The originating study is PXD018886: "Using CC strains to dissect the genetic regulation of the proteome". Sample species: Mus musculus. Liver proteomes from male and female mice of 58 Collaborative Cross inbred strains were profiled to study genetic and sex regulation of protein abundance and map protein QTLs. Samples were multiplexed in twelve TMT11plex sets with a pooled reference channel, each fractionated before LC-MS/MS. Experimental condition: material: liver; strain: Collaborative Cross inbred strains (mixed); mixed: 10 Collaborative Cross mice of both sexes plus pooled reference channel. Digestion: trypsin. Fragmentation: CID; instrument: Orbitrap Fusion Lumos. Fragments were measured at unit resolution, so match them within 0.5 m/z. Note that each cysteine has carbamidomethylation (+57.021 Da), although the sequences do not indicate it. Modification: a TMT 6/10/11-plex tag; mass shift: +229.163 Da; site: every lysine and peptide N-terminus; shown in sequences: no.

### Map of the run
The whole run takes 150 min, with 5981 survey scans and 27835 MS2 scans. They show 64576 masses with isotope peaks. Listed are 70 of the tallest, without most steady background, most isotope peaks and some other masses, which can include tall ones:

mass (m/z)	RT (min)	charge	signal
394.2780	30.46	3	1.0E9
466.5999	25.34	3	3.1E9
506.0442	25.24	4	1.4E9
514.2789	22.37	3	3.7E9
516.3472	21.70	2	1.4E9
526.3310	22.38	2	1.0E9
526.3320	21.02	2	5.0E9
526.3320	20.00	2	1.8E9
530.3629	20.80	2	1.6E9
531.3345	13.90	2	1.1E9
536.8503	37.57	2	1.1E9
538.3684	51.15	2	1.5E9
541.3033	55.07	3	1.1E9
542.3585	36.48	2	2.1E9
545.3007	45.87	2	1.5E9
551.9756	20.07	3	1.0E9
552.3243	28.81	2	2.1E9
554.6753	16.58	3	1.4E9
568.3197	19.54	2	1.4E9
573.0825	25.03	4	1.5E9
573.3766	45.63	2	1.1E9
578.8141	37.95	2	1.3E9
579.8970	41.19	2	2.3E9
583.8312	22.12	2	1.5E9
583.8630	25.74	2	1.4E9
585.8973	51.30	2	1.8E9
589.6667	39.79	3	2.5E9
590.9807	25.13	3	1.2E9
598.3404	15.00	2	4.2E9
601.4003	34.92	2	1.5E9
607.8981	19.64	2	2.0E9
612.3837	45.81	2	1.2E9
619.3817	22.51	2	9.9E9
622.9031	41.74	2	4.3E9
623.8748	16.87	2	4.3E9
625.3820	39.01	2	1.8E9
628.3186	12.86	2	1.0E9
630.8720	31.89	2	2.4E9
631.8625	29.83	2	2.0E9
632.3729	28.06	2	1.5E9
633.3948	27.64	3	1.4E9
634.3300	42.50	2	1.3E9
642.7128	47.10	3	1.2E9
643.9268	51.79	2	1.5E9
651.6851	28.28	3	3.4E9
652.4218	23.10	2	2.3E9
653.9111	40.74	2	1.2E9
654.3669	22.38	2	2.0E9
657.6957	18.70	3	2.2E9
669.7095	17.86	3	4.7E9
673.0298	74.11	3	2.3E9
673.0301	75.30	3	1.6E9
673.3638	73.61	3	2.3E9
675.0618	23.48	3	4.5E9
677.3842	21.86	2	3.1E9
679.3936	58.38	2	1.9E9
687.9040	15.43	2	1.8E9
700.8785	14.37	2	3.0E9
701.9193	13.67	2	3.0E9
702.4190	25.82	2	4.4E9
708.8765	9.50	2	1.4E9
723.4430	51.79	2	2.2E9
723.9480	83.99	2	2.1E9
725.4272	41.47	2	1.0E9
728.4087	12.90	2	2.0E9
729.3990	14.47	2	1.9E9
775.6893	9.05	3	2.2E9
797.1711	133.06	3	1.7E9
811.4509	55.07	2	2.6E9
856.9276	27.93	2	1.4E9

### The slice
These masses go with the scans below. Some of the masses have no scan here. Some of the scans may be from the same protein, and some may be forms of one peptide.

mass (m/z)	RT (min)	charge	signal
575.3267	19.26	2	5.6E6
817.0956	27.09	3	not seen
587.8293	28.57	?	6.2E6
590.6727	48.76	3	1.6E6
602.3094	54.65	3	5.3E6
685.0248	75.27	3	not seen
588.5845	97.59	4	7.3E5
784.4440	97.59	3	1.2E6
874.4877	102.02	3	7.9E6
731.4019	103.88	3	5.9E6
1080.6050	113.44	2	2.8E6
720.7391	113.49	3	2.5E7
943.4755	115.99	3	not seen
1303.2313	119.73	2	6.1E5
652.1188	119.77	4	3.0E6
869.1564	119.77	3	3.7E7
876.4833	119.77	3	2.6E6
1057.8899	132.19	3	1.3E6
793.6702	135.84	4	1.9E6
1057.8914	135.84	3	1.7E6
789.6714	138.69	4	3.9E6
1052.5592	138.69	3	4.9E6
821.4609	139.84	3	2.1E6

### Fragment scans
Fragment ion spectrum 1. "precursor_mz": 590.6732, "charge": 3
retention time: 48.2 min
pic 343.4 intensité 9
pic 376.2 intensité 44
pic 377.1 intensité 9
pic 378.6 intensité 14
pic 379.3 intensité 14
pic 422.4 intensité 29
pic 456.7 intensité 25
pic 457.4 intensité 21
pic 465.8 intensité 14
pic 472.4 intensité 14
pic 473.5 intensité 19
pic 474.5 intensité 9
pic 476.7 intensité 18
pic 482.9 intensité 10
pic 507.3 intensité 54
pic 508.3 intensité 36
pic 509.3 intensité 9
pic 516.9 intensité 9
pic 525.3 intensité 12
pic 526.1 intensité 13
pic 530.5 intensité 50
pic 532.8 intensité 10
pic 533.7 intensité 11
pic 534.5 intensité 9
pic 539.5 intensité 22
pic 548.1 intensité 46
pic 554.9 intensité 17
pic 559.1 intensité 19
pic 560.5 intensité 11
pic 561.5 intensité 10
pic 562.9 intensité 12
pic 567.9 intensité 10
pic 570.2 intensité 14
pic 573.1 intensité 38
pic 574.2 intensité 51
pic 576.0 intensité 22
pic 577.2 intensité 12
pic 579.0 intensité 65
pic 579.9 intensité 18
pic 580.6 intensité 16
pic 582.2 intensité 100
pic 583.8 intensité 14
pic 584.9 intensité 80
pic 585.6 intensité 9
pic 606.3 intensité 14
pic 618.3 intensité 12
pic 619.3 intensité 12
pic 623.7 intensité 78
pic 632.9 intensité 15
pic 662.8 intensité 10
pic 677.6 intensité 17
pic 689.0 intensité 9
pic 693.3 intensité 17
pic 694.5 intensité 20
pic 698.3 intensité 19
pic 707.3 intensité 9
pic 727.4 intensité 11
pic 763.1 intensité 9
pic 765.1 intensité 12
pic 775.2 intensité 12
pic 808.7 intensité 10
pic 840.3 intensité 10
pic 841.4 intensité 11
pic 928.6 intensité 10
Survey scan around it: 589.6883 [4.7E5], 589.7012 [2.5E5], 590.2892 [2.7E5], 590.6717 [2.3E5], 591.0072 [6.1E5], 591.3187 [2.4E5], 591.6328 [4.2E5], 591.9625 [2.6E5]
Putative IDs:
- ILYHSSFSVMK - 99%
From: Sulfotransferase 1 family member D1 (Sult1d1, Q3UZZ6)
Ions assigned: [(376.2, "y(1)+"), (507.3, "y(2)+"), (606.3, "y(3)+"), (693.3, "y(4)+"), (840.3, "y(5)+"), (422.4, "b(5)++"), (465.8, "b(6)++"), (539.5, "b(7)++"), (530.5, "b(7)-H2O++"), (584.9, "precursor-H2O+++"), (377.1, "y(1)+ iso1")]

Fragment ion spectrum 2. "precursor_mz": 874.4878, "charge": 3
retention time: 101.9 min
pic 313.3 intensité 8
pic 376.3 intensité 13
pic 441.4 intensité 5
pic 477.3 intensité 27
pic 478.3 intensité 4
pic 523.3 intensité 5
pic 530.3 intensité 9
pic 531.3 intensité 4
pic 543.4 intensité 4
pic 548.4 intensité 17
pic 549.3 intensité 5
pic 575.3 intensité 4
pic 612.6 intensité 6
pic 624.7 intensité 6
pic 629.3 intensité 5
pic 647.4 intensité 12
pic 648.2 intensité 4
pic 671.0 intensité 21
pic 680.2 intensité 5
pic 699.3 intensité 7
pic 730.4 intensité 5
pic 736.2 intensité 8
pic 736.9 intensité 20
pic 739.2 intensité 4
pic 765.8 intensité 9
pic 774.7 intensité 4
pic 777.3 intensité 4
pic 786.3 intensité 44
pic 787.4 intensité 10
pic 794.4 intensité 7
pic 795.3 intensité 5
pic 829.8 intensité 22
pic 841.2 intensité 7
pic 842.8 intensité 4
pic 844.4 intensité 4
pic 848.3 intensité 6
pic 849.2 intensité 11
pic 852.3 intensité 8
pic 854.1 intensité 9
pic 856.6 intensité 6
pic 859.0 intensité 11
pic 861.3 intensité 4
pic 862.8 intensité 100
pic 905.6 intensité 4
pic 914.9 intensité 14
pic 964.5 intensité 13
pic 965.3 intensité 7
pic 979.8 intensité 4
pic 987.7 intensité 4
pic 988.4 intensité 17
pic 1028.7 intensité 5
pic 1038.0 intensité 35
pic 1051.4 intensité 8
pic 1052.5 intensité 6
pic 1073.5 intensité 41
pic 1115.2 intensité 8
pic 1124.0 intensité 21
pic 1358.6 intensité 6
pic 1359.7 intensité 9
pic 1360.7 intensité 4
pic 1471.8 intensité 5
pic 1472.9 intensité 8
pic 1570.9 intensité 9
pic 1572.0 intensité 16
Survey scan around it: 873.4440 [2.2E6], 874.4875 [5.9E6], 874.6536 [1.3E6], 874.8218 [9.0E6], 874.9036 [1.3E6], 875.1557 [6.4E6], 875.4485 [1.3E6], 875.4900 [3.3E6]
Putative IDs:
- EINLSPDSSSVIVSGLM[+15.9949]VATK - 99%
From: Fibronectin (Fn1, P11276)
Ions assigned: [(376.3, "y(1)+"), (477.3, "y(2)+"), (548.4, "y(3)+"), (647.4, "y(4)+"), (794.4, "y(5)+"), (964.5, "y(7)+"), (1051.4, "y(8)+"), (699.3, "b(4)+"), (1358.6, "b(11)+"), (1471.8, "b(12)+"), (736.9, "b(12)++"), (1570.9, "b(13)+"), (829.8, "b(14)++"), (914.9, "b(16)++"), (988.4, "b(17)++"), (1038.0, "b(18)++"), (1073.5, "b(19)++"), (530.3, "y(3)-H2O+"), (629.3, "y(4)-H2O+"), (671.0, "b(11)-H2O++"), (849.2, "b(15)-H2O++"), (905.6, "b(16)-H2O++"), (1028.7, "b(18)-H2O++"), (786.3, "b(13)++ or b(5)+"), (478.3, "y(2)+ iso1"), (549.3, "y(3)+ iso1"), (648.2, "y(4)+ iso1"), (965.3, "y(7)+ iso1"), (1052.5, "y(8)+ iso1")]

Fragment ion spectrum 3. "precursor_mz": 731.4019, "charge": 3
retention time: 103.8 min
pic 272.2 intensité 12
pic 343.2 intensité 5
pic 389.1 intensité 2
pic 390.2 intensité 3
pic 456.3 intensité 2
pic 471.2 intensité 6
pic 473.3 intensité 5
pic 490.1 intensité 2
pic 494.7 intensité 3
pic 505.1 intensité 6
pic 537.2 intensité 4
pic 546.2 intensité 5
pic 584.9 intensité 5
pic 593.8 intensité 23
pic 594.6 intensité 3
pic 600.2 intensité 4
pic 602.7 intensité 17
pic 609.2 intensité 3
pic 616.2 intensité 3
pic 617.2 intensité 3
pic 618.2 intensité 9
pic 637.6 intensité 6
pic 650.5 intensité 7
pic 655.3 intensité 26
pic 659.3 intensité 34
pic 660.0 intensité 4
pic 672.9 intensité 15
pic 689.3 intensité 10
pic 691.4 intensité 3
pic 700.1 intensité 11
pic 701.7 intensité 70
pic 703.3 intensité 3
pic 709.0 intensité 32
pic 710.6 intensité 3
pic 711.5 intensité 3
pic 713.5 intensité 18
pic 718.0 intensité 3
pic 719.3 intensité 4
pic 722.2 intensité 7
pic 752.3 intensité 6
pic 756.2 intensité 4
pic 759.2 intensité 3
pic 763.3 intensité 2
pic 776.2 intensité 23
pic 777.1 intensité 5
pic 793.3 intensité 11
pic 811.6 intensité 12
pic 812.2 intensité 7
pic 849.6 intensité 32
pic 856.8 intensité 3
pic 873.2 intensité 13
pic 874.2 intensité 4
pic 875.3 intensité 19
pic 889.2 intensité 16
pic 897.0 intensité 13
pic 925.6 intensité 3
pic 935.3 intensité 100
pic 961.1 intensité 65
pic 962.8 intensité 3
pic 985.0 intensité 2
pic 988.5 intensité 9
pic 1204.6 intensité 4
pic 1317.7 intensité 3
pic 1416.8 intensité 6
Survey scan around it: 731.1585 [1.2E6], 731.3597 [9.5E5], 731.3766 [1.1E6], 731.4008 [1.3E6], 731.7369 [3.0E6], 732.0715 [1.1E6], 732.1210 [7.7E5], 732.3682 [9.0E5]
Putative IDs:
- FLTTTPNSLLVSW[+31.9898]QAPR - 40%
From: Fibronectin (Fn1, P11276), if the peptide is right
Ions assigned: [(272.2, "y(2)+"), (343.2, "y(3)+"), (471.2, "y(4)+"), (689.3, "y(5)+"), (776.2, "y(6)+"), (875.3, "y(7)+"), (988.5, "y(8)+"), (494.7, "y(8)++"), (490.1, "b(2)+"), (793.3, "b(5)+"), (546.2, "b(8)++"), (1204.6, "b(9)+"), (602.7, "b(9)++"), (1317.7, "b(10)+"), (659.3, "b(10)++"), (1416.8, "b(11)+"), (709.0, "b(11)++"), (752.3, "b(12)++"), (925.6, "b(14)++"), (961.1, "b(15)++"), (537.2, "b(8)-H2O++"), (593.8, "b(9)-H2O++"), (700.1, "b(11)-H2O++ or y(12)++"), (777.1, "y(6)+ iso1")]

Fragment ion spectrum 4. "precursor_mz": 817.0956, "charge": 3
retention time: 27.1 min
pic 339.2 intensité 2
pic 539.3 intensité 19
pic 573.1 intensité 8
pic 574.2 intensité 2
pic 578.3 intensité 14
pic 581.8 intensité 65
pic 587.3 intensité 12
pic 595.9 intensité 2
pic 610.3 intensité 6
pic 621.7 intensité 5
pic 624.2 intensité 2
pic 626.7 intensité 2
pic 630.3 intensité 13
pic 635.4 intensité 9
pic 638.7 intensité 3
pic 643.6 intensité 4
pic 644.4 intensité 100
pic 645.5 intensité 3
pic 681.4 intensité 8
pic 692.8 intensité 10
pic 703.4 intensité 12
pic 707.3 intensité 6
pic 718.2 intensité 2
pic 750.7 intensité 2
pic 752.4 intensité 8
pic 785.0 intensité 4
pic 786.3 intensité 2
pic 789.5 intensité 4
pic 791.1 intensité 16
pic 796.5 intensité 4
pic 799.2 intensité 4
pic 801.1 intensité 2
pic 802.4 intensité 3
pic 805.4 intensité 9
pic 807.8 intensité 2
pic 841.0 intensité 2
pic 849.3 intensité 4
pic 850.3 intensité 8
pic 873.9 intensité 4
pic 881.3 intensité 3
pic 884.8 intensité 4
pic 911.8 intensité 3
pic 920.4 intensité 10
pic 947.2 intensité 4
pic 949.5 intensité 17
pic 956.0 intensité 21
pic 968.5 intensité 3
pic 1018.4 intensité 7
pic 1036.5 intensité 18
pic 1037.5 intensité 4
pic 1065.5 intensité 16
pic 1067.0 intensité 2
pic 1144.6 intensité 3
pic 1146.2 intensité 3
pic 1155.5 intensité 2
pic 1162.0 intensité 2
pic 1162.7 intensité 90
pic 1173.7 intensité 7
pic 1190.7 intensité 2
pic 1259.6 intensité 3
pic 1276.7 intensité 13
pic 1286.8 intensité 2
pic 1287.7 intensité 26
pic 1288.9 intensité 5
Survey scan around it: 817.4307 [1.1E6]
Putative IDs:
- SSGLEFVSHNPPSEAAAPPVAR - 99%
From: Ataxin-2 (Atxn2, O70305)
Ions assigned: [(539.3, "y(5)+"), (610.3, "y(6)+"), (681.4, "y(7)+"), (752.4, "y(8)+"), (968.5, "y(10)+"), (1065.5, "y(11)+"), (1162.7, "y(12)+"), (581.8, "y(12)++"), (1276.7, "y(13)+"), (707.3, "y(14)++"), (873.9, "y(17)++"), (1067.0, "y(21)++"), (703.4, "b(5)+"), (850.3, "b(6)+"), (949.5, "b(7)+"), (1036.5, "b(8)+"), (1173.7, "b(9)+"), (587.3, "b(9)++"), (1287.7, "b(10)+"), (644.4, "b(10)++"), (692.8, "b(11)++"), (785.0, "b(13)++"), (849.3, "b(14)++"), (920.4, "b(16)++"), (956.0, "b(17)++"), (1144.6, "y(12)-H2O+"), (578.3, "b(9)-H2O++"), (635.4, "b(10)-H2O++"), (630.3, "y(13)-NH3++ or y(13)-H2O++"), (1037.5, "b(8)+ iso1")]

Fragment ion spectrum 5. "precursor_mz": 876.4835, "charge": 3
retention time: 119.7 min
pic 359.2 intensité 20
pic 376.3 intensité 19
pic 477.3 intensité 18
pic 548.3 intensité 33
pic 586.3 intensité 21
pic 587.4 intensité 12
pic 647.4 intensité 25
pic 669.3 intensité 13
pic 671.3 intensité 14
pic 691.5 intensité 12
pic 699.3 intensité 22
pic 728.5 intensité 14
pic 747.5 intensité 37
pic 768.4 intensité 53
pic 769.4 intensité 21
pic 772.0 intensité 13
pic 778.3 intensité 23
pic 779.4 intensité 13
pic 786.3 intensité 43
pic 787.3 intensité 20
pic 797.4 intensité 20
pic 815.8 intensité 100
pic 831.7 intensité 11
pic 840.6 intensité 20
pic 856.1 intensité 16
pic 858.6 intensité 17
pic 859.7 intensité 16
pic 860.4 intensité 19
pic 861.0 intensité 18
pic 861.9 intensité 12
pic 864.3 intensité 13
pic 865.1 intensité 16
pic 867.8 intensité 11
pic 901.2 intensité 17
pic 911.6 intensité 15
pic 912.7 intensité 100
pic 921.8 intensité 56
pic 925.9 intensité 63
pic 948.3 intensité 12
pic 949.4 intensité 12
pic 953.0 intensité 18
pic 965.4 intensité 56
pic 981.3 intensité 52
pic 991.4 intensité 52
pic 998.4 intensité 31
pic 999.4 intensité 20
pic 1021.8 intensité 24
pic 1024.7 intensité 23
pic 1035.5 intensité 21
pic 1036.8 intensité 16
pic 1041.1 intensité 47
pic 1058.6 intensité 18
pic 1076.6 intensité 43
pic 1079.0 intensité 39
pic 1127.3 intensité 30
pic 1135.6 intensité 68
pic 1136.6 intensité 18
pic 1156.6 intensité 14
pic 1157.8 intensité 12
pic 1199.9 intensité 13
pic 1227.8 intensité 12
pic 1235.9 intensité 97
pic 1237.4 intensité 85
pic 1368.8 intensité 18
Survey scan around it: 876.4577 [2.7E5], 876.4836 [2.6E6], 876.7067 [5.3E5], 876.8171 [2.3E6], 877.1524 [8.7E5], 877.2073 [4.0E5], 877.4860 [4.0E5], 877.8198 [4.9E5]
Putative IDs: no peptide assigned

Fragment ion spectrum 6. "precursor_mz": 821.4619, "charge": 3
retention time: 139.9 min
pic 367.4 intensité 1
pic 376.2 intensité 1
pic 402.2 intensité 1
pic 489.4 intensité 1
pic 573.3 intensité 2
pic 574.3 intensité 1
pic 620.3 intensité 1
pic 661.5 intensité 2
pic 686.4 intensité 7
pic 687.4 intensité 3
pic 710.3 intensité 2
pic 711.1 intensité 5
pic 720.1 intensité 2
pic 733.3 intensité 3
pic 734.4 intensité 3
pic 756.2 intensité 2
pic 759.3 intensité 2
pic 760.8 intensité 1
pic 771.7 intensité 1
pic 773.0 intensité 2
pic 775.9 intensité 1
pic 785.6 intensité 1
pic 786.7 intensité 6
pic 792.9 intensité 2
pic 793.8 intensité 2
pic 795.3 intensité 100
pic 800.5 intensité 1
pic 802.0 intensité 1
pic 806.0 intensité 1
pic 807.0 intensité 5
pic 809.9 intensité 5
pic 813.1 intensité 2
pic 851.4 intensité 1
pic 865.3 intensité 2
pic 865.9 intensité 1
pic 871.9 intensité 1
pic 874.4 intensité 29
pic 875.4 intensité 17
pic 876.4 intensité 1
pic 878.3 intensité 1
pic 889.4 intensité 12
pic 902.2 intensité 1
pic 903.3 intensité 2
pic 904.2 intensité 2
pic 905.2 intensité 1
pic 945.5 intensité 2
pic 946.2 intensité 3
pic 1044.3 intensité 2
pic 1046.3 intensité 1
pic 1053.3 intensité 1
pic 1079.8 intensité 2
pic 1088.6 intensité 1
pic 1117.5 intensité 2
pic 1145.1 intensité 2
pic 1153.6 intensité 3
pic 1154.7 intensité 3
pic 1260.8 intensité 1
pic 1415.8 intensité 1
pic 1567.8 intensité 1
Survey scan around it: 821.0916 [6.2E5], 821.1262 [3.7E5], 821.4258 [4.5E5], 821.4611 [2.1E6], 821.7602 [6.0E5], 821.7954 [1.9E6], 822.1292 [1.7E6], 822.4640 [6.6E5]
Putative IDs:
- TLESVDPLGGLNTIDILTAIR + a sodium ion in place of a proton (+21.982 Da) (site open) - 40%
From: Dynamin-1-like protein (Dnm1l, Q8K1M6), if the peptide is right
Ions assigned: [(686.4, "y(6)+"), (795.3, "y(15)++"), (874.4, "b(6)+"), (889.4, "b(15)++"), (687.4, "y(6)+ iso1"), (875.4, "b(6)+ iso1")]

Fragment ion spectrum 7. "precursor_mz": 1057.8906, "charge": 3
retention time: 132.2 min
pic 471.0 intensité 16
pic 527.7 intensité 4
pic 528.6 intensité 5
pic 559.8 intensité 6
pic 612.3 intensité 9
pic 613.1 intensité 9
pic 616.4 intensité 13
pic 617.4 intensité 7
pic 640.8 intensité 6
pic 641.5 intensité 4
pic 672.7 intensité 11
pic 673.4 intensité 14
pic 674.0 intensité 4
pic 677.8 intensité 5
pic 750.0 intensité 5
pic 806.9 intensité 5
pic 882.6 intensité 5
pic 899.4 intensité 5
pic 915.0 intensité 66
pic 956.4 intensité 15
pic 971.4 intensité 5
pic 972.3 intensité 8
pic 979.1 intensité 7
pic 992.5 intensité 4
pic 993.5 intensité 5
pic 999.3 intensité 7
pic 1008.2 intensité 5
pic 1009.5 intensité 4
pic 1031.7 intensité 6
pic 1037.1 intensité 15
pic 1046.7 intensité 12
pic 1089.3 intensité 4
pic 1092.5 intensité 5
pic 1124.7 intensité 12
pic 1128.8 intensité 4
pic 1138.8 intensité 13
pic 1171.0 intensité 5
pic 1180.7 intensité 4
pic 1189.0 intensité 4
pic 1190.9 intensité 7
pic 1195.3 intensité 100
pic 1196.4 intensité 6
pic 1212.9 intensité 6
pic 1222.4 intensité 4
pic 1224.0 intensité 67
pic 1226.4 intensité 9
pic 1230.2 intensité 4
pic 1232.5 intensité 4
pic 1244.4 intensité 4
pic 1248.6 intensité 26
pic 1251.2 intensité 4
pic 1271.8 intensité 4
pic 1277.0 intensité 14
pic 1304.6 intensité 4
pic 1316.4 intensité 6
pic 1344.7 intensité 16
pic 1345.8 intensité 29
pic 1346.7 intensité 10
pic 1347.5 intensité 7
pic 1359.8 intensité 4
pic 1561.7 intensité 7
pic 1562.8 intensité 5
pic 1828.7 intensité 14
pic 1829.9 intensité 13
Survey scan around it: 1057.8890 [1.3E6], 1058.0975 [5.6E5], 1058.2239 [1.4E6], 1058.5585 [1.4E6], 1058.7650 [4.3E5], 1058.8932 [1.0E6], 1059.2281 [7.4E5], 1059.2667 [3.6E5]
Putative IDs: no confident match

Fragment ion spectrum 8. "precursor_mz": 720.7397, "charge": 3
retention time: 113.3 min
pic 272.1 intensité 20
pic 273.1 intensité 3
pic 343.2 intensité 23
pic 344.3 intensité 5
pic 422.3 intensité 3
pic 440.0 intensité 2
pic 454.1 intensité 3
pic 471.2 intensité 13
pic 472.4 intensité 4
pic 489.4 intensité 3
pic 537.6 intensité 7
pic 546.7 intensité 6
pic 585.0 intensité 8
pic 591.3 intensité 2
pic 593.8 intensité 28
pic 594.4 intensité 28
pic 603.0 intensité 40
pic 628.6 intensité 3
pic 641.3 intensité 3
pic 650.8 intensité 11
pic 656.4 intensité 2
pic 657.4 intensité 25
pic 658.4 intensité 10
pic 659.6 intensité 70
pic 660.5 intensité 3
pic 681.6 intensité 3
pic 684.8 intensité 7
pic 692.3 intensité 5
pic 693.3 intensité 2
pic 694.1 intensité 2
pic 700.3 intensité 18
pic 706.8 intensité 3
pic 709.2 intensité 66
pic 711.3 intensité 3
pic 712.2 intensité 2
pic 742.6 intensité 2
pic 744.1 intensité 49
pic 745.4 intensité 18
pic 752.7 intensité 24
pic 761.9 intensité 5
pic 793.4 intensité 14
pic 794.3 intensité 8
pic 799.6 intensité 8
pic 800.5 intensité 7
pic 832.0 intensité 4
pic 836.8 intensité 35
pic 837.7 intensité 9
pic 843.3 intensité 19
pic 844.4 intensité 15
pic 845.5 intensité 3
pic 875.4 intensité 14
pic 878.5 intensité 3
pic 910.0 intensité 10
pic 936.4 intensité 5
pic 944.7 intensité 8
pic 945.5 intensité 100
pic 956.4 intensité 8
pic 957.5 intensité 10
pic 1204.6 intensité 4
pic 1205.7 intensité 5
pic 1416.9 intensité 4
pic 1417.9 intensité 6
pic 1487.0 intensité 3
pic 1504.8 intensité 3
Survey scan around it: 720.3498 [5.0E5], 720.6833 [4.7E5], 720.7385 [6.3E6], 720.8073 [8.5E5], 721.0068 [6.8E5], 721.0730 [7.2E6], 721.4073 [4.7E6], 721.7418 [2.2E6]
Putative IDs:
- FLTTTPNSLLVSWQAPR - 99%
From: Fibronectin (Fn1, P11276)
Ions assigned: [(272.1, "y(2)+"), (343.2, "y(3)+"), (471.2, "y(4)+"), (657.4, "y(5)+"), (744.1, "y(6)+"), (843.3, "y(7)+"), (422.3, "y(7)++"), (956.4, "y(8)+"), (591.3, "b(3)+"), (692.3, "b(4)+"), (793.4, "b(5)+"), (1204.6, "b(9)+"), (603.0, "b(9)++"), (659.6, "b(10)++"), (1416.9, "b(11)+"), (709.2, "b(11)++"), (752.7, "b(12)++"), (910.0, "b(14)++"), (945.5, "b(15)++"), (454.1, "y(4)-NH3+"), (593.8, "b(9)-H2O++"), (836.8, "b(13)-H2O++"), (650.8, "b(10)-H2O++ or b(10)-NH3++"), (700.3, "b(11)-H2O++ or b(11)-NH3++"), (472.4, "y(4)+ iso1"), (658.4, "y(5)+ iso1"), (693.3, "b(4)+ iso1"), (794.3, "b(5)+ iso1")]

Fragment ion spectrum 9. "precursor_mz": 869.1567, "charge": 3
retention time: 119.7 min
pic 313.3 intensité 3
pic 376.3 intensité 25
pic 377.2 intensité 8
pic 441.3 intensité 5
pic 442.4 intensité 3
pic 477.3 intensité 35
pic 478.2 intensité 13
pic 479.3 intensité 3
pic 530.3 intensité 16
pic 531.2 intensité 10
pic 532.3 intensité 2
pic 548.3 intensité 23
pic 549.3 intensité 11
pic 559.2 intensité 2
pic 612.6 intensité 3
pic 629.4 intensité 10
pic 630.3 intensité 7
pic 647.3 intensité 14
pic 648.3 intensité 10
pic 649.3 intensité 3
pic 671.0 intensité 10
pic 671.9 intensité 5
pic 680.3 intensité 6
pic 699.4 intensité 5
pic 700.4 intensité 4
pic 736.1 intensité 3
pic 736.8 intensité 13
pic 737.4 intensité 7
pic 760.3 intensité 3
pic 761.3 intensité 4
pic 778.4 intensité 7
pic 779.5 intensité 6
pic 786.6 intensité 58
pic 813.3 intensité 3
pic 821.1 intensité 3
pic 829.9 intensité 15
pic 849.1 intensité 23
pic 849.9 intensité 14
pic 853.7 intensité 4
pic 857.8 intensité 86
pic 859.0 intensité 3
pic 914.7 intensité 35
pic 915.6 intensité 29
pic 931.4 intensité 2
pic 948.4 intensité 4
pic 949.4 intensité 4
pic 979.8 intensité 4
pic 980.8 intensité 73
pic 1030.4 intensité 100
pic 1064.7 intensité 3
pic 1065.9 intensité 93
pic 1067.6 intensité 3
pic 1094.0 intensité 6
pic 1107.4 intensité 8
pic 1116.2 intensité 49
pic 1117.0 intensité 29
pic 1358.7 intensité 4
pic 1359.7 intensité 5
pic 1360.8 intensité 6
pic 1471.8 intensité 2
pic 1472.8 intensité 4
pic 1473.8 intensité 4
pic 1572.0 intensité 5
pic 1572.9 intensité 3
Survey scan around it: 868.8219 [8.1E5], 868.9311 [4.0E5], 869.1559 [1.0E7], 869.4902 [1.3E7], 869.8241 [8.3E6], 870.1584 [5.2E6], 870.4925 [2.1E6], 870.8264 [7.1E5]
Compared with scan 2, this peptide measures about 15.99 Da lighter. The peaks in common include that scan's b(12)+, b(12)++, b(14)++, b(16)++, y(1)+, y(2)+, y(3)+ and y(4)+. Shifted by that mass: that scan's y(5)+ to 778.4, y(7)+ to 948.4.
Putative IDs:
- EINLSPDSSSVIVSGLMVATK - 99%
From: Fibronectin (Fn1, P11276)
Ions assigned: [(376.3, "y(1)+"), (477.3, "y(2)+"), (548.3, "y(3)+"), (647.3, "y(4)+"), (778.4, "y(5)+"), (948.4, "y(7)+"), (699.4, "b(4)+"), (1358.7, "b(11)+"), (1471.8, "b(12)+"), (736.8, "b(12)++"), (829.9, "b(14)++"), (857.8, "b(15)++"), (914.7, "b(16)++"), (530.3, "y(3)-H2O+"), (629.4, "y(4)-H2O+"), (671.0, "b(11)-H2O++"), (849.1, "b(15)-H2O++"), (377.2, "y(1)+ iso1"), (478.2, "y(2)+ iso1"), (549.3, "y(3)+ iso1")]

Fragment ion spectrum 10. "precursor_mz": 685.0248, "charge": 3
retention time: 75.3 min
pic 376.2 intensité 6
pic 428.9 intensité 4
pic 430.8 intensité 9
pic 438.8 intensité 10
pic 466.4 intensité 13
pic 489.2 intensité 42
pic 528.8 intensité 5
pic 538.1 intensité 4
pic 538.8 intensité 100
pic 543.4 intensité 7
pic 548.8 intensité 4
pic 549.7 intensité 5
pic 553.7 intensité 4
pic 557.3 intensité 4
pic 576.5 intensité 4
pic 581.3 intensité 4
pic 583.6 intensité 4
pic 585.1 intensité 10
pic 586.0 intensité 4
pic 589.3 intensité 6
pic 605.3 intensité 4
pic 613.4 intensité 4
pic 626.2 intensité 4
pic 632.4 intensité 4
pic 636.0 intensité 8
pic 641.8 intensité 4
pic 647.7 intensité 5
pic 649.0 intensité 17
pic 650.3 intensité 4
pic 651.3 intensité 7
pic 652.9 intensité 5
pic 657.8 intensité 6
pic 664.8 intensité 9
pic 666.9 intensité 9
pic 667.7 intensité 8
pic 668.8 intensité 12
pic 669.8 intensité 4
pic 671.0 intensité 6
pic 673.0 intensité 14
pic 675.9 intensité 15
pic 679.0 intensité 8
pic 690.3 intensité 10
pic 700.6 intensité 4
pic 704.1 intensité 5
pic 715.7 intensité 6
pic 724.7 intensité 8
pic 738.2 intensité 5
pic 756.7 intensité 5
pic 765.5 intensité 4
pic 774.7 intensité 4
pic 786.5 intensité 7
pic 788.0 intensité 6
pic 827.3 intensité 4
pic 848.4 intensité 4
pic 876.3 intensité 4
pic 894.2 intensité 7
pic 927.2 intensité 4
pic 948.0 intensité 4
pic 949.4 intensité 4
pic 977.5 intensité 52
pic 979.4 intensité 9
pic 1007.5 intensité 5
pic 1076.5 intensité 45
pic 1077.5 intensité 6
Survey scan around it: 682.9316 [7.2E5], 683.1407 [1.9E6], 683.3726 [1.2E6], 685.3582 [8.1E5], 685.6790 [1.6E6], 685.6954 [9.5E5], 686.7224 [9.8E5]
Putative IDs:
- VTIM[+15.9949]WTPPDSVVSGYR - 90%
From: Fibronectin (Fn1, P11276)
Ions assigned: [(581.3, "y(5)+"), (979.4, "y(9)+"), (1076.5, "y(10)+"), (538.8, "y(10)++"), (589.3, "y(11)++"), (543.4, "b(3)+"), (690.3, "b(4)+"), (876.3, "b(5)+"), (438.8, "b(5)++"), (977.5, "b(6)+"), (489.2, "b(6)++"), (1077.5, "y(10)+ iso1")]

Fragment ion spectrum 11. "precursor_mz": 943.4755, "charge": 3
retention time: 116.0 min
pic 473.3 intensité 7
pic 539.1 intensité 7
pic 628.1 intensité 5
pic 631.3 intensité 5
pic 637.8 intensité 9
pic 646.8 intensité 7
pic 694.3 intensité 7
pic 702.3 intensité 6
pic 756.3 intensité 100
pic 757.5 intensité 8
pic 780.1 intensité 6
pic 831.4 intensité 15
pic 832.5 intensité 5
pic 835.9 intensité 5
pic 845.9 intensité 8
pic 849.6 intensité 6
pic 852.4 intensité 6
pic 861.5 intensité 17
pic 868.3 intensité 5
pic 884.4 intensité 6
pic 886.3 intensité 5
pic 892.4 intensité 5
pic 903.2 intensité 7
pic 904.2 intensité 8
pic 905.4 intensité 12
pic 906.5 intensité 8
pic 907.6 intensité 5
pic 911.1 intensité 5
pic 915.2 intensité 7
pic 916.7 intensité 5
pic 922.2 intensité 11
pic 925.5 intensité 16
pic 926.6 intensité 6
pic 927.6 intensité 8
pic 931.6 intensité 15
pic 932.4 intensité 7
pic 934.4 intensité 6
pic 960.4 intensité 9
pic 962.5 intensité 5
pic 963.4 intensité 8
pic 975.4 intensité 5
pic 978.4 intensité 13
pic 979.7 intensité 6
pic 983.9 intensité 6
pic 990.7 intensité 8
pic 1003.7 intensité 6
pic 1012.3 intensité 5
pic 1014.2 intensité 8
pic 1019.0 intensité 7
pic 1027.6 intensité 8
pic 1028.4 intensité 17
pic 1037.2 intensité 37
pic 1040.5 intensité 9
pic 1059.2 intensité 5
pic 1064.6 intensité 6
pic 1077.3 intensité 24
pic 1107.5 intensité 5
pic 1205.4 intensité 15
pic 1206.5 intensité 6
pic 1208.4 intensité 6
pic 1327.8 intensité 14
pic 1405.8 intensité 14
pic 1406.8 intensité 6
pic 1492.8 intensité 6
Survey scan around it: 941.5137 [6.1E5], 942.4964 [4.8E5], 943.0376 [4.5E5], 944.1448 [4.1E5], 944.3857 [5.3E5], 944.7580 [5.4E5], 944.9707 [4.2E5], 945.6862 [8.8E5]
Putative IDs:
- NSSLAEFVQSLSQTM[+15.9949]GFPQDQIR - 99%
From: Ubiquitin carboxyl-terminal hydrolase 7 (Usp7, Q6A4J8)
Ions assigned: [(756.3, "y(6)+"), (960.4, "y(8)+"), (1107.5, "y(9)+"), (1208.4, "y(10)+"), (631.3, "b(4)+"), (702.3, "b(5)+"), (831.4, "b(6)+"), (978.4, "b(7)+"), (1405.8, "b(11)+"), (1492.8, "b(12)+"), (861.5, "b(14)++"), (963.4, "b(16)++"), (1037.2, "b(17)++"), (1327.8, "b(22)++"), (886.3, "y(7)-NH3+"), (694.3, "b(11)-H2O++"), (852.4, "b(14)-H2O++"), (757.5, "y(6)+ iso1"), (832.5, "b(6)+ iso1"), (1406.8, "b(11)+ iso1")]

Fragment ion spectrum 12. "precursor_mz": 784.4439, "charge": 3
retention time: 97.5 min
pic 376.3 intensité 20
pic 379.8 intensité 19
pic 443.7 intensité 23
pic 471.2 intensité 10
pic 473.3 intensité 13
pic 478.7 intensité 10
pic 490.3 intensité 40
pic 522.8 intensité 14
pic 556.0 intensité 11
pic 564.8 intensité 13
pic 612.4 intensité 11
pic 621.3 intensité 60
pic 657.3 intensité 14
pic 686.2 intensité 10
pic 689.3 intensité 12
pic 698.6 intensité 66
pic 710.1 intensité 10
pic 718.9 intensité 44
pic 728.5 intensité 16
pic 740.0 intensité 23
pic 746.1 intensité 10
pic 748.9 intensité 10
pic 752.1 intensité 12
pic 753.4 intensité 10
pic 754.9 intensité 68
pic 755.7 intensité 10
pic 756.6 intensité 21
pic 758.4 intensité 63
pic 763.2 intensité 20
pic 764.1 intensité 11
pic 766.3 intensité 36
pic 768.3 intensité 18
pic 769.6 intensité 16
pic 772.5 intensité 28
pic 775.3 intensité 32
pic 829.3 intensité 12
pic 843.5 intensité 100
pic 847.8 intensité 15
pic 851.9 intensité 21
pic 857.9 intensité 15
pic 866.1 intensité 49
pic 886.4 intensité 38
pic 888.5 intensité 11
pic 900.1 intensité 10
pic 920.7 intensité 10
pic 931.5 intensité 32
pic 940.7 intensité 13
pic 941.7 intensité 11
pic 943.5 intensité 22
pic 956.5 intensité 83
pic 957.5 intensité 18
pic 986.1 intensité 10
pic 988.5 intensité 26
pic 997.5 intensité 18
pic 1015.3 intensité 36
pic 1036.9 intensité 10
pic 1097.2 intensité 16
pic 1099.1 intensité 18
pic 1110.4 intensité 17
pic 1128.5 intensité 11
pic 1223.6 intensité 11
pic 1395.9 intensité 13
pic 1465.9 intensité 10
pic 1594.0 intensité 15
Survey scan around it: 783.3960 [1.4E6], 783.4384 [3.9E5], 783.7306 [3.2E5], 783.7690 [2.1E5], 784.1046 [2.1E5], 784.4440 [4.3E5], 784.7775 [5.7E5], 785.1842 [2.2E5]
Putative IDs:
- QISVADLPGLIEGAHMNK - 99%
From: GTP-binding protein 10 (Gtpbp10, Q8K013)
Ions assigned: [(376.3, "y(1)+"), (490.3, "y(2)+"), (621.3, "y(3)+"), (758.4, "y(4)+"), (379.8, "y(4)++"), (829.3, "y(5)+"), (886.4, "y(6)+"), (443.7, "y(6)++"), (1015.3, "y(7)+"), (1128.5, "y(8)+"), (564.8, "y(8)++"), (698.6, "y(11)++"), (754.9, "y(12)++"), (847.8, "y(14)++"), (471.2, "b(2)+"), (657.3, "b(4)+"), (728.5, "b(5)+"), (843.5, "b(6)+"), (956.5, "b(7)+"), (556.0, "b(9)++"), (1465.9, "b(12)+"), (1594.0, "b(14)+"), (866.1, "b(15)++"), (931.5, "b(16)++"), (473.3, "y(2)-NH3+"), (746.1, "y(12)-H2O++"), (888.5, "y(15)-H2O++"), (612.4, "b(10)++ or y(9)-H2O++"), (988.5, "b(17)++ or y(17)-H2O++"), (997.5, "y(17)++ or y(7)-H2O+"), (1223.6, "b(10)+ or y(9)-H2O+"), (957.5, "b(7)+ iso1")]

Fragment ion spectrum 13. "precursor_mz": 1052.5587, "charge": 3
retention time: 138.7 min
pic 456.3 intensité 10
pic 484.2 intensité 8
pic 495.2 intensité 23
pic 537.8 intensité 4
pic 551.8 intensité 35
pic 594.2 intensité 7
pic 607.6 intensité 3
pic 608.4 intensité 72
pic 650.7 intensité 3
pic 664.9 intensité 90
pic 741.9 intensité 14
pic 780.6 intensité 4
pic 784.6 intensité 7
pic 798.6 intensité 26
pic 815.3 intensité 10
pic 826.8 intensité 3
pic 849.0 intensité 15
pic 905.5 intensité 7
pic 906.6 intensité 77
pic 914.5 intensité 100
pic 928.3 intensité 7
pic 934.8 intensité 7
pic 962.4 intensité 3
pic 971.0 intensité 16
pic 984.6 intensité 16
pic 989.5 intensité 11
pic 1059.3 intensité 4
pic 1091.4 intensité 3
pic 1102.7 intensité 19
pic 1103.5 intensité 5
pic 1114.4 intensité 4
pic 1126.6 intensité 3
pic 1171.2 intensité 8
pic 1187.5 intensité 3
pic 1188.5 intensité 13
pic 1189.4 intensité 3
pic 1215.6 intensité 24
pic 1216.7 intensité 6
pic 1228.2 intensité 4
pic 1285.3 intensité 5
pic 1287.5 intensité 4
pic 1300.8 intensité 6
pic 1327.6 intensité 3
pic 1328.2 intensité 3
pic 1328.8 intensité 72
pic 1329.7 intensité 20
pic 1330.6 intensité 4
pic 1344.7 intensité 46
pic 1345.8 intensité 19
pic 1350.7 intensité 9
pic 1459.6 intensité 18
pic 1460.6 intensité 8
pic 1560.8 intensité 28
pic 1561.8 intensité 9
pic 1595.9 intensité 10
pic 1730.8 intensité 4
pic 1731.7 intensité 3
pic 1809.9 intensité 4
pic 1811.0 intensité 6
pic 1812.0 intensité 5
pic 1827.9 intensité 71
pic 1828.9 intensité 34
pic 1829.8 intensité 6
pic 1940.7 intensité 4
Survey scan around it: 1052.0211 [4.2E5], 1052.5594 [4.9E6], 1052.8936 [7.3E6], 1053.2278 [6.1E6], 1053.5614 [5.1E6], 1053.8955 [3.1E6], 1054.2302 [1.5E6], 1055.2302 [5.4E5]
Putative IDs:
- RVPFMELIIPGITN[+0.9840]GVEMLNNMPSPR - 99%
From: Sulfotransferase 1 family member D1 (Sult1d1, Q3UZZ6)
Ions assigned: [(456.3, "y(4)+"), (815.3, "y(7)+"), (928.3, "y(8)+"), (1188.5, "y(10)+"), (1344.7, "y(12)+"), (1459.6, "y(13)+"), (1560.8, "y(14)+"), (1730.8, "y(16)+"), (1827.9, "y(17)+"), (914.5, "y(17)++"), (971.0, "y(18)++"), (989.5, "b(6)+"), (495.2, "b(6)++"), (1102.7, "b(7)+"), (551.8, "b(7)++"), (1215.6, "b(8)+"), (608.4, "b(8)++"), (1328.8, "b(9)+"), (664.9, "b(9)++"), (741.9, "b(11)++"), (1595.9, "b(12)+"), (798.6, "b(12)++"), (849.0, "b(13)++"), (906.6, "b(14)++"), (984.6, "b(16)++"), (1171.2, "b(19)++"), (1228.2, "b(20)++"), (1285.3, "b(21)++"), (1350.7, "b(22)++"), (1809.9, "y(17)-H2O+"), (905.5, "y(17)-H2O++"), (1300.8, "a(9)+"), (1103.5, "b(7)+ iso1"), (1189.4, "y(10)+ iso1"), (1216.7, "b(8)+ iso1"), (1329.7, "b(9)+ iso1"), (1345.8, "y(12)+ iso1"), (1460.6, "y(13)+ iso1"), (1561.8, "y(14)+ iso1"), (1731.7, "y(16)+ iso1"), (1828.9, "y(17)+ iso1")]

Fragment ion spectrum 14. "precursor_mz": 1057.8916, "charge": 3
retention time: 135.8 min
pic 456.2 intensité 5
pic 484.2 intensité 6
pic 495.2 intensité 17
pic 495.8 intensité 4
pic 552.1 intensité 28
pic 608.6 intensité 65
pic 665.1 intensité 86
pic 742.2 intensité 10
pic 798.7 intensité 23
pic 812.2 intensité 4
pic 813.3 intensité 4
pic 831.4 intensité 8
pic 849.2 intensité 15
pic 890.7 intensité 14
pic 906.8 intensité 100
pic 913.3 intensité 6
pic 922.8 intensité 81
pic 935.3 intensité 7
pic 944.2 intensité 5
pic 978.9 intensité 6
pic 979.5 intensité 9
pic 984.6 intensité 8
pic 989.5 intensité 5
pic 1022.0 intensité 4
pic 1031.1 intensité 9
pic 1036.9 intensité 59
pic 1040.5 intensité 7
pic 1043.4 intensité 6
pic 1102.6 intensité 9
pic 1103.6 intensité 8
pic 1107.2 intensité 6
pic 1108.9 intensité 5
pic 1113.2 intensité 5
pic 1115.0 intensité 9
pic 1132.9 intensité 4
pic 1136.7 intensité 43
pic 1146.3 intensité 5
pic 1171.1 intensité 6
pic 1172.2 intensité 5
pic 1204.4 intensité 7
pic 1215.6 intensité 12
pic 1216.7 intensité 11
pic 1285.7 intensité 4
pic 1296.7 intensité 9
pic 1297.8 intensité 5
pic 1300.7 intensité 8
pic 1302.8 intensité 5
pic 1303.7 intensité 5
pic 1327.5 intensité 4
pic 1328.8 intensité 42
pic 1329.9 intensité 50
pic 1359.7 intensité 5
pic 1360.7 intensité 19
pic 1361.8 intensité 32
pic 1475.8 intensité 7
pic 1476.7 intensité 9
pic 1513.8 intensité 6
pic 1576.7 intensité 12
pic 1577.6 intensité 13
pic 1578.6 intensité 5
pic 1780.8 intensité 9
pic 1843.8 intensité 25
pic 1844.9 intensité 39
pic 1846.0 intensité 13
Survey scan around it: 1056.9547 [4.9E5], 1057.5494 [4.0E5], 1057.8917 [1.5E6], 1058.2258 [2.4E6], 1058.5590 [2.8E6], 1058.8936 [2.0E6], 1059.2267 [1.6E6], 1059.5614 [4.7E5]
Against scan 13, the neutral mass is about 16.00 Da heavier. The peaks in common include that scan's b(9)++, b(11)++, b(12)++, b(13)++, b(14)++, b(16)++, b(19)++ and y(4)+. Shifted by that mass: that scan's y(7)+ to 831.4, y(10)+ to 1204.4, y(12)+ to 1360.7, y(13)+ to 1475.8, y(14)+ to 1576.7.
Putative IDs:
- RVPFMELIIPGITN[+0.9840]GVEMLNNM[+15.9949]PSPR - 95%
From: Sulfotransferase 1 family member D1 (Sult1d1, Q3UZZ6)
Ions assigned: [(456.2, "y(4)+"), (831.4, "y(7)+"), (1204.4, "y(10)+"), (1303.7, "y(11)+"), (1360.7, "y(12)+"), (1475.8, "y(13)+"), (1576.7, "y(14)+"), (1843.8, "y(17)+"), (922.8, "y(17)++"), (978.9, "y(18)++"), (989.5, "b(6)+"), (495.2, "b(6)++"), (1102.6, "b(7)+"), (552.1, "b(7)++"), (1215.6, "b(8)+"), (608.6, "b(8)++"), (1328.8, "b(9)+"), (665.1, "b(9)++"), (742.2, "b(11)++"), (798.7, "b(12)++"), (849.2, "b(13)++"), (906.8, "b(14)++"), (984.6, "b(16)++"), (1115.0, "b(18)++"), (1171.1, "b(19)++"), (1300.7, "a(9)+"), (1216.7, "b(8)+ iso1"), (1577.6, "y(14)+ iso1")]

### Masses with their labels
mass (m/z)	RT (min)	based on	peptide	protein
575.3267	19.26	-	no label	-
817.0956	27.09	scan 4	SSGLEFVSHNPPSEAAAPPVAR	Atxn2
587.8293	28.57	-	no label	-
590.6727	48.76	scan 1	ILYHSSFSVMK	Sult1d1
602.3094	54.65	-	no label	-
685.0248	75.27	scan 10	VTIM[+15.9949]WTPPDSVVSGYR	Fn1
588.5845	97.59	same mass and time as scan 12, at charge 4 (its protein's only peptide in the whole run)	QISVADLPGLIEGAHMNK	Gtpbp10 (rests on one peptide)
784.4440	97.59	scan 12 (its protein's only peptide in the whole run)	QISVADLPGLIEGAHMNK	Gtpbp10 (rests on one peptide)
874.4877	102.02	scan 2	EINLSPDSSSVIVSGLM[+15.9949]VATK	Fn1
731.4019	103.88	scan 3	FLTTTPNSLLVSW[+31.9898]QAPR (only a guess)	Fn1, if the peptide is right
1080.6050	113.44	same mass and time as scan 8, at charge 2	FLTTTPNSLLVSWQAPR	Fn1
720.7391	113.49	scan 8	FLTTTPNSLLVSWQAPR	Fn1
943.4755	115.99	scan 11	NSSLAEFVQSLSQTM[+15.9949]GFPQDQIR	Usp7
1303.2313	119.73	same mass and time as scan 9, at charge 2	EINLSPDSSSVIVSGLMVATK	Fn1
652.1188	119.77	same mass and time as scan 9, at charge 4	EINLSPDSSSVIVSGLMVATK	Fn1
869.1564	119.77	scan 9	EINLSPDSSSVIVSGLMVATK	Fn1
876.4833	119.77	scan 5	no label	-
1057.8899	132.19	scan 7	no label	-
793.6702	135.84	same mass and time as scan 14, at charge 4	RVPFMELIIPGITN[+0.9840]GVEMLNNM[+15.9949]PSPR	Sult1d1
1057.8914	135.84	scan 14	RVPFMELIIPGITN[+0.9840]GVEMLNNM[+15.9949]PSPR	Sult1d1
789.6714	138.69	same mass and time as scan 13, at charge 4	RVPFMELIIPGITN[+0.9840]GVEMLNNMPSPR	Sult1d1
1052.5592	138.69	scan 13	RVPFMELIIPGITN[+0.9840]GVEMLNNMPSPR	Sult1d1
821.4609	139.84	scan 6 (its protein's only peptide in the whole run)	TLESVDPLGGLNTIDILTAIR and a sodium ion in place of a proton (+21.982 Da), position not fixed by the fragments (only a guess)	Dnm1l, if the peptide is right (rests on one peptide)

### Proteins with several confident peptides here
- Scans 1, 13 and 14: 2 peptides of Sulfotransferase 1 family member D1 (Sult1d1, Q3UZZ6). These scans cover residues 78-103 and 223-233 of its 295 residues.
- Scans 2, 8, 9 and 10: 3 peptides of Fibronectin (Fn1, P11276). These scans cover residues 922-937, 1857-1877 and 2001-2017 of its 2477 residues. Scan 3 may belong here too.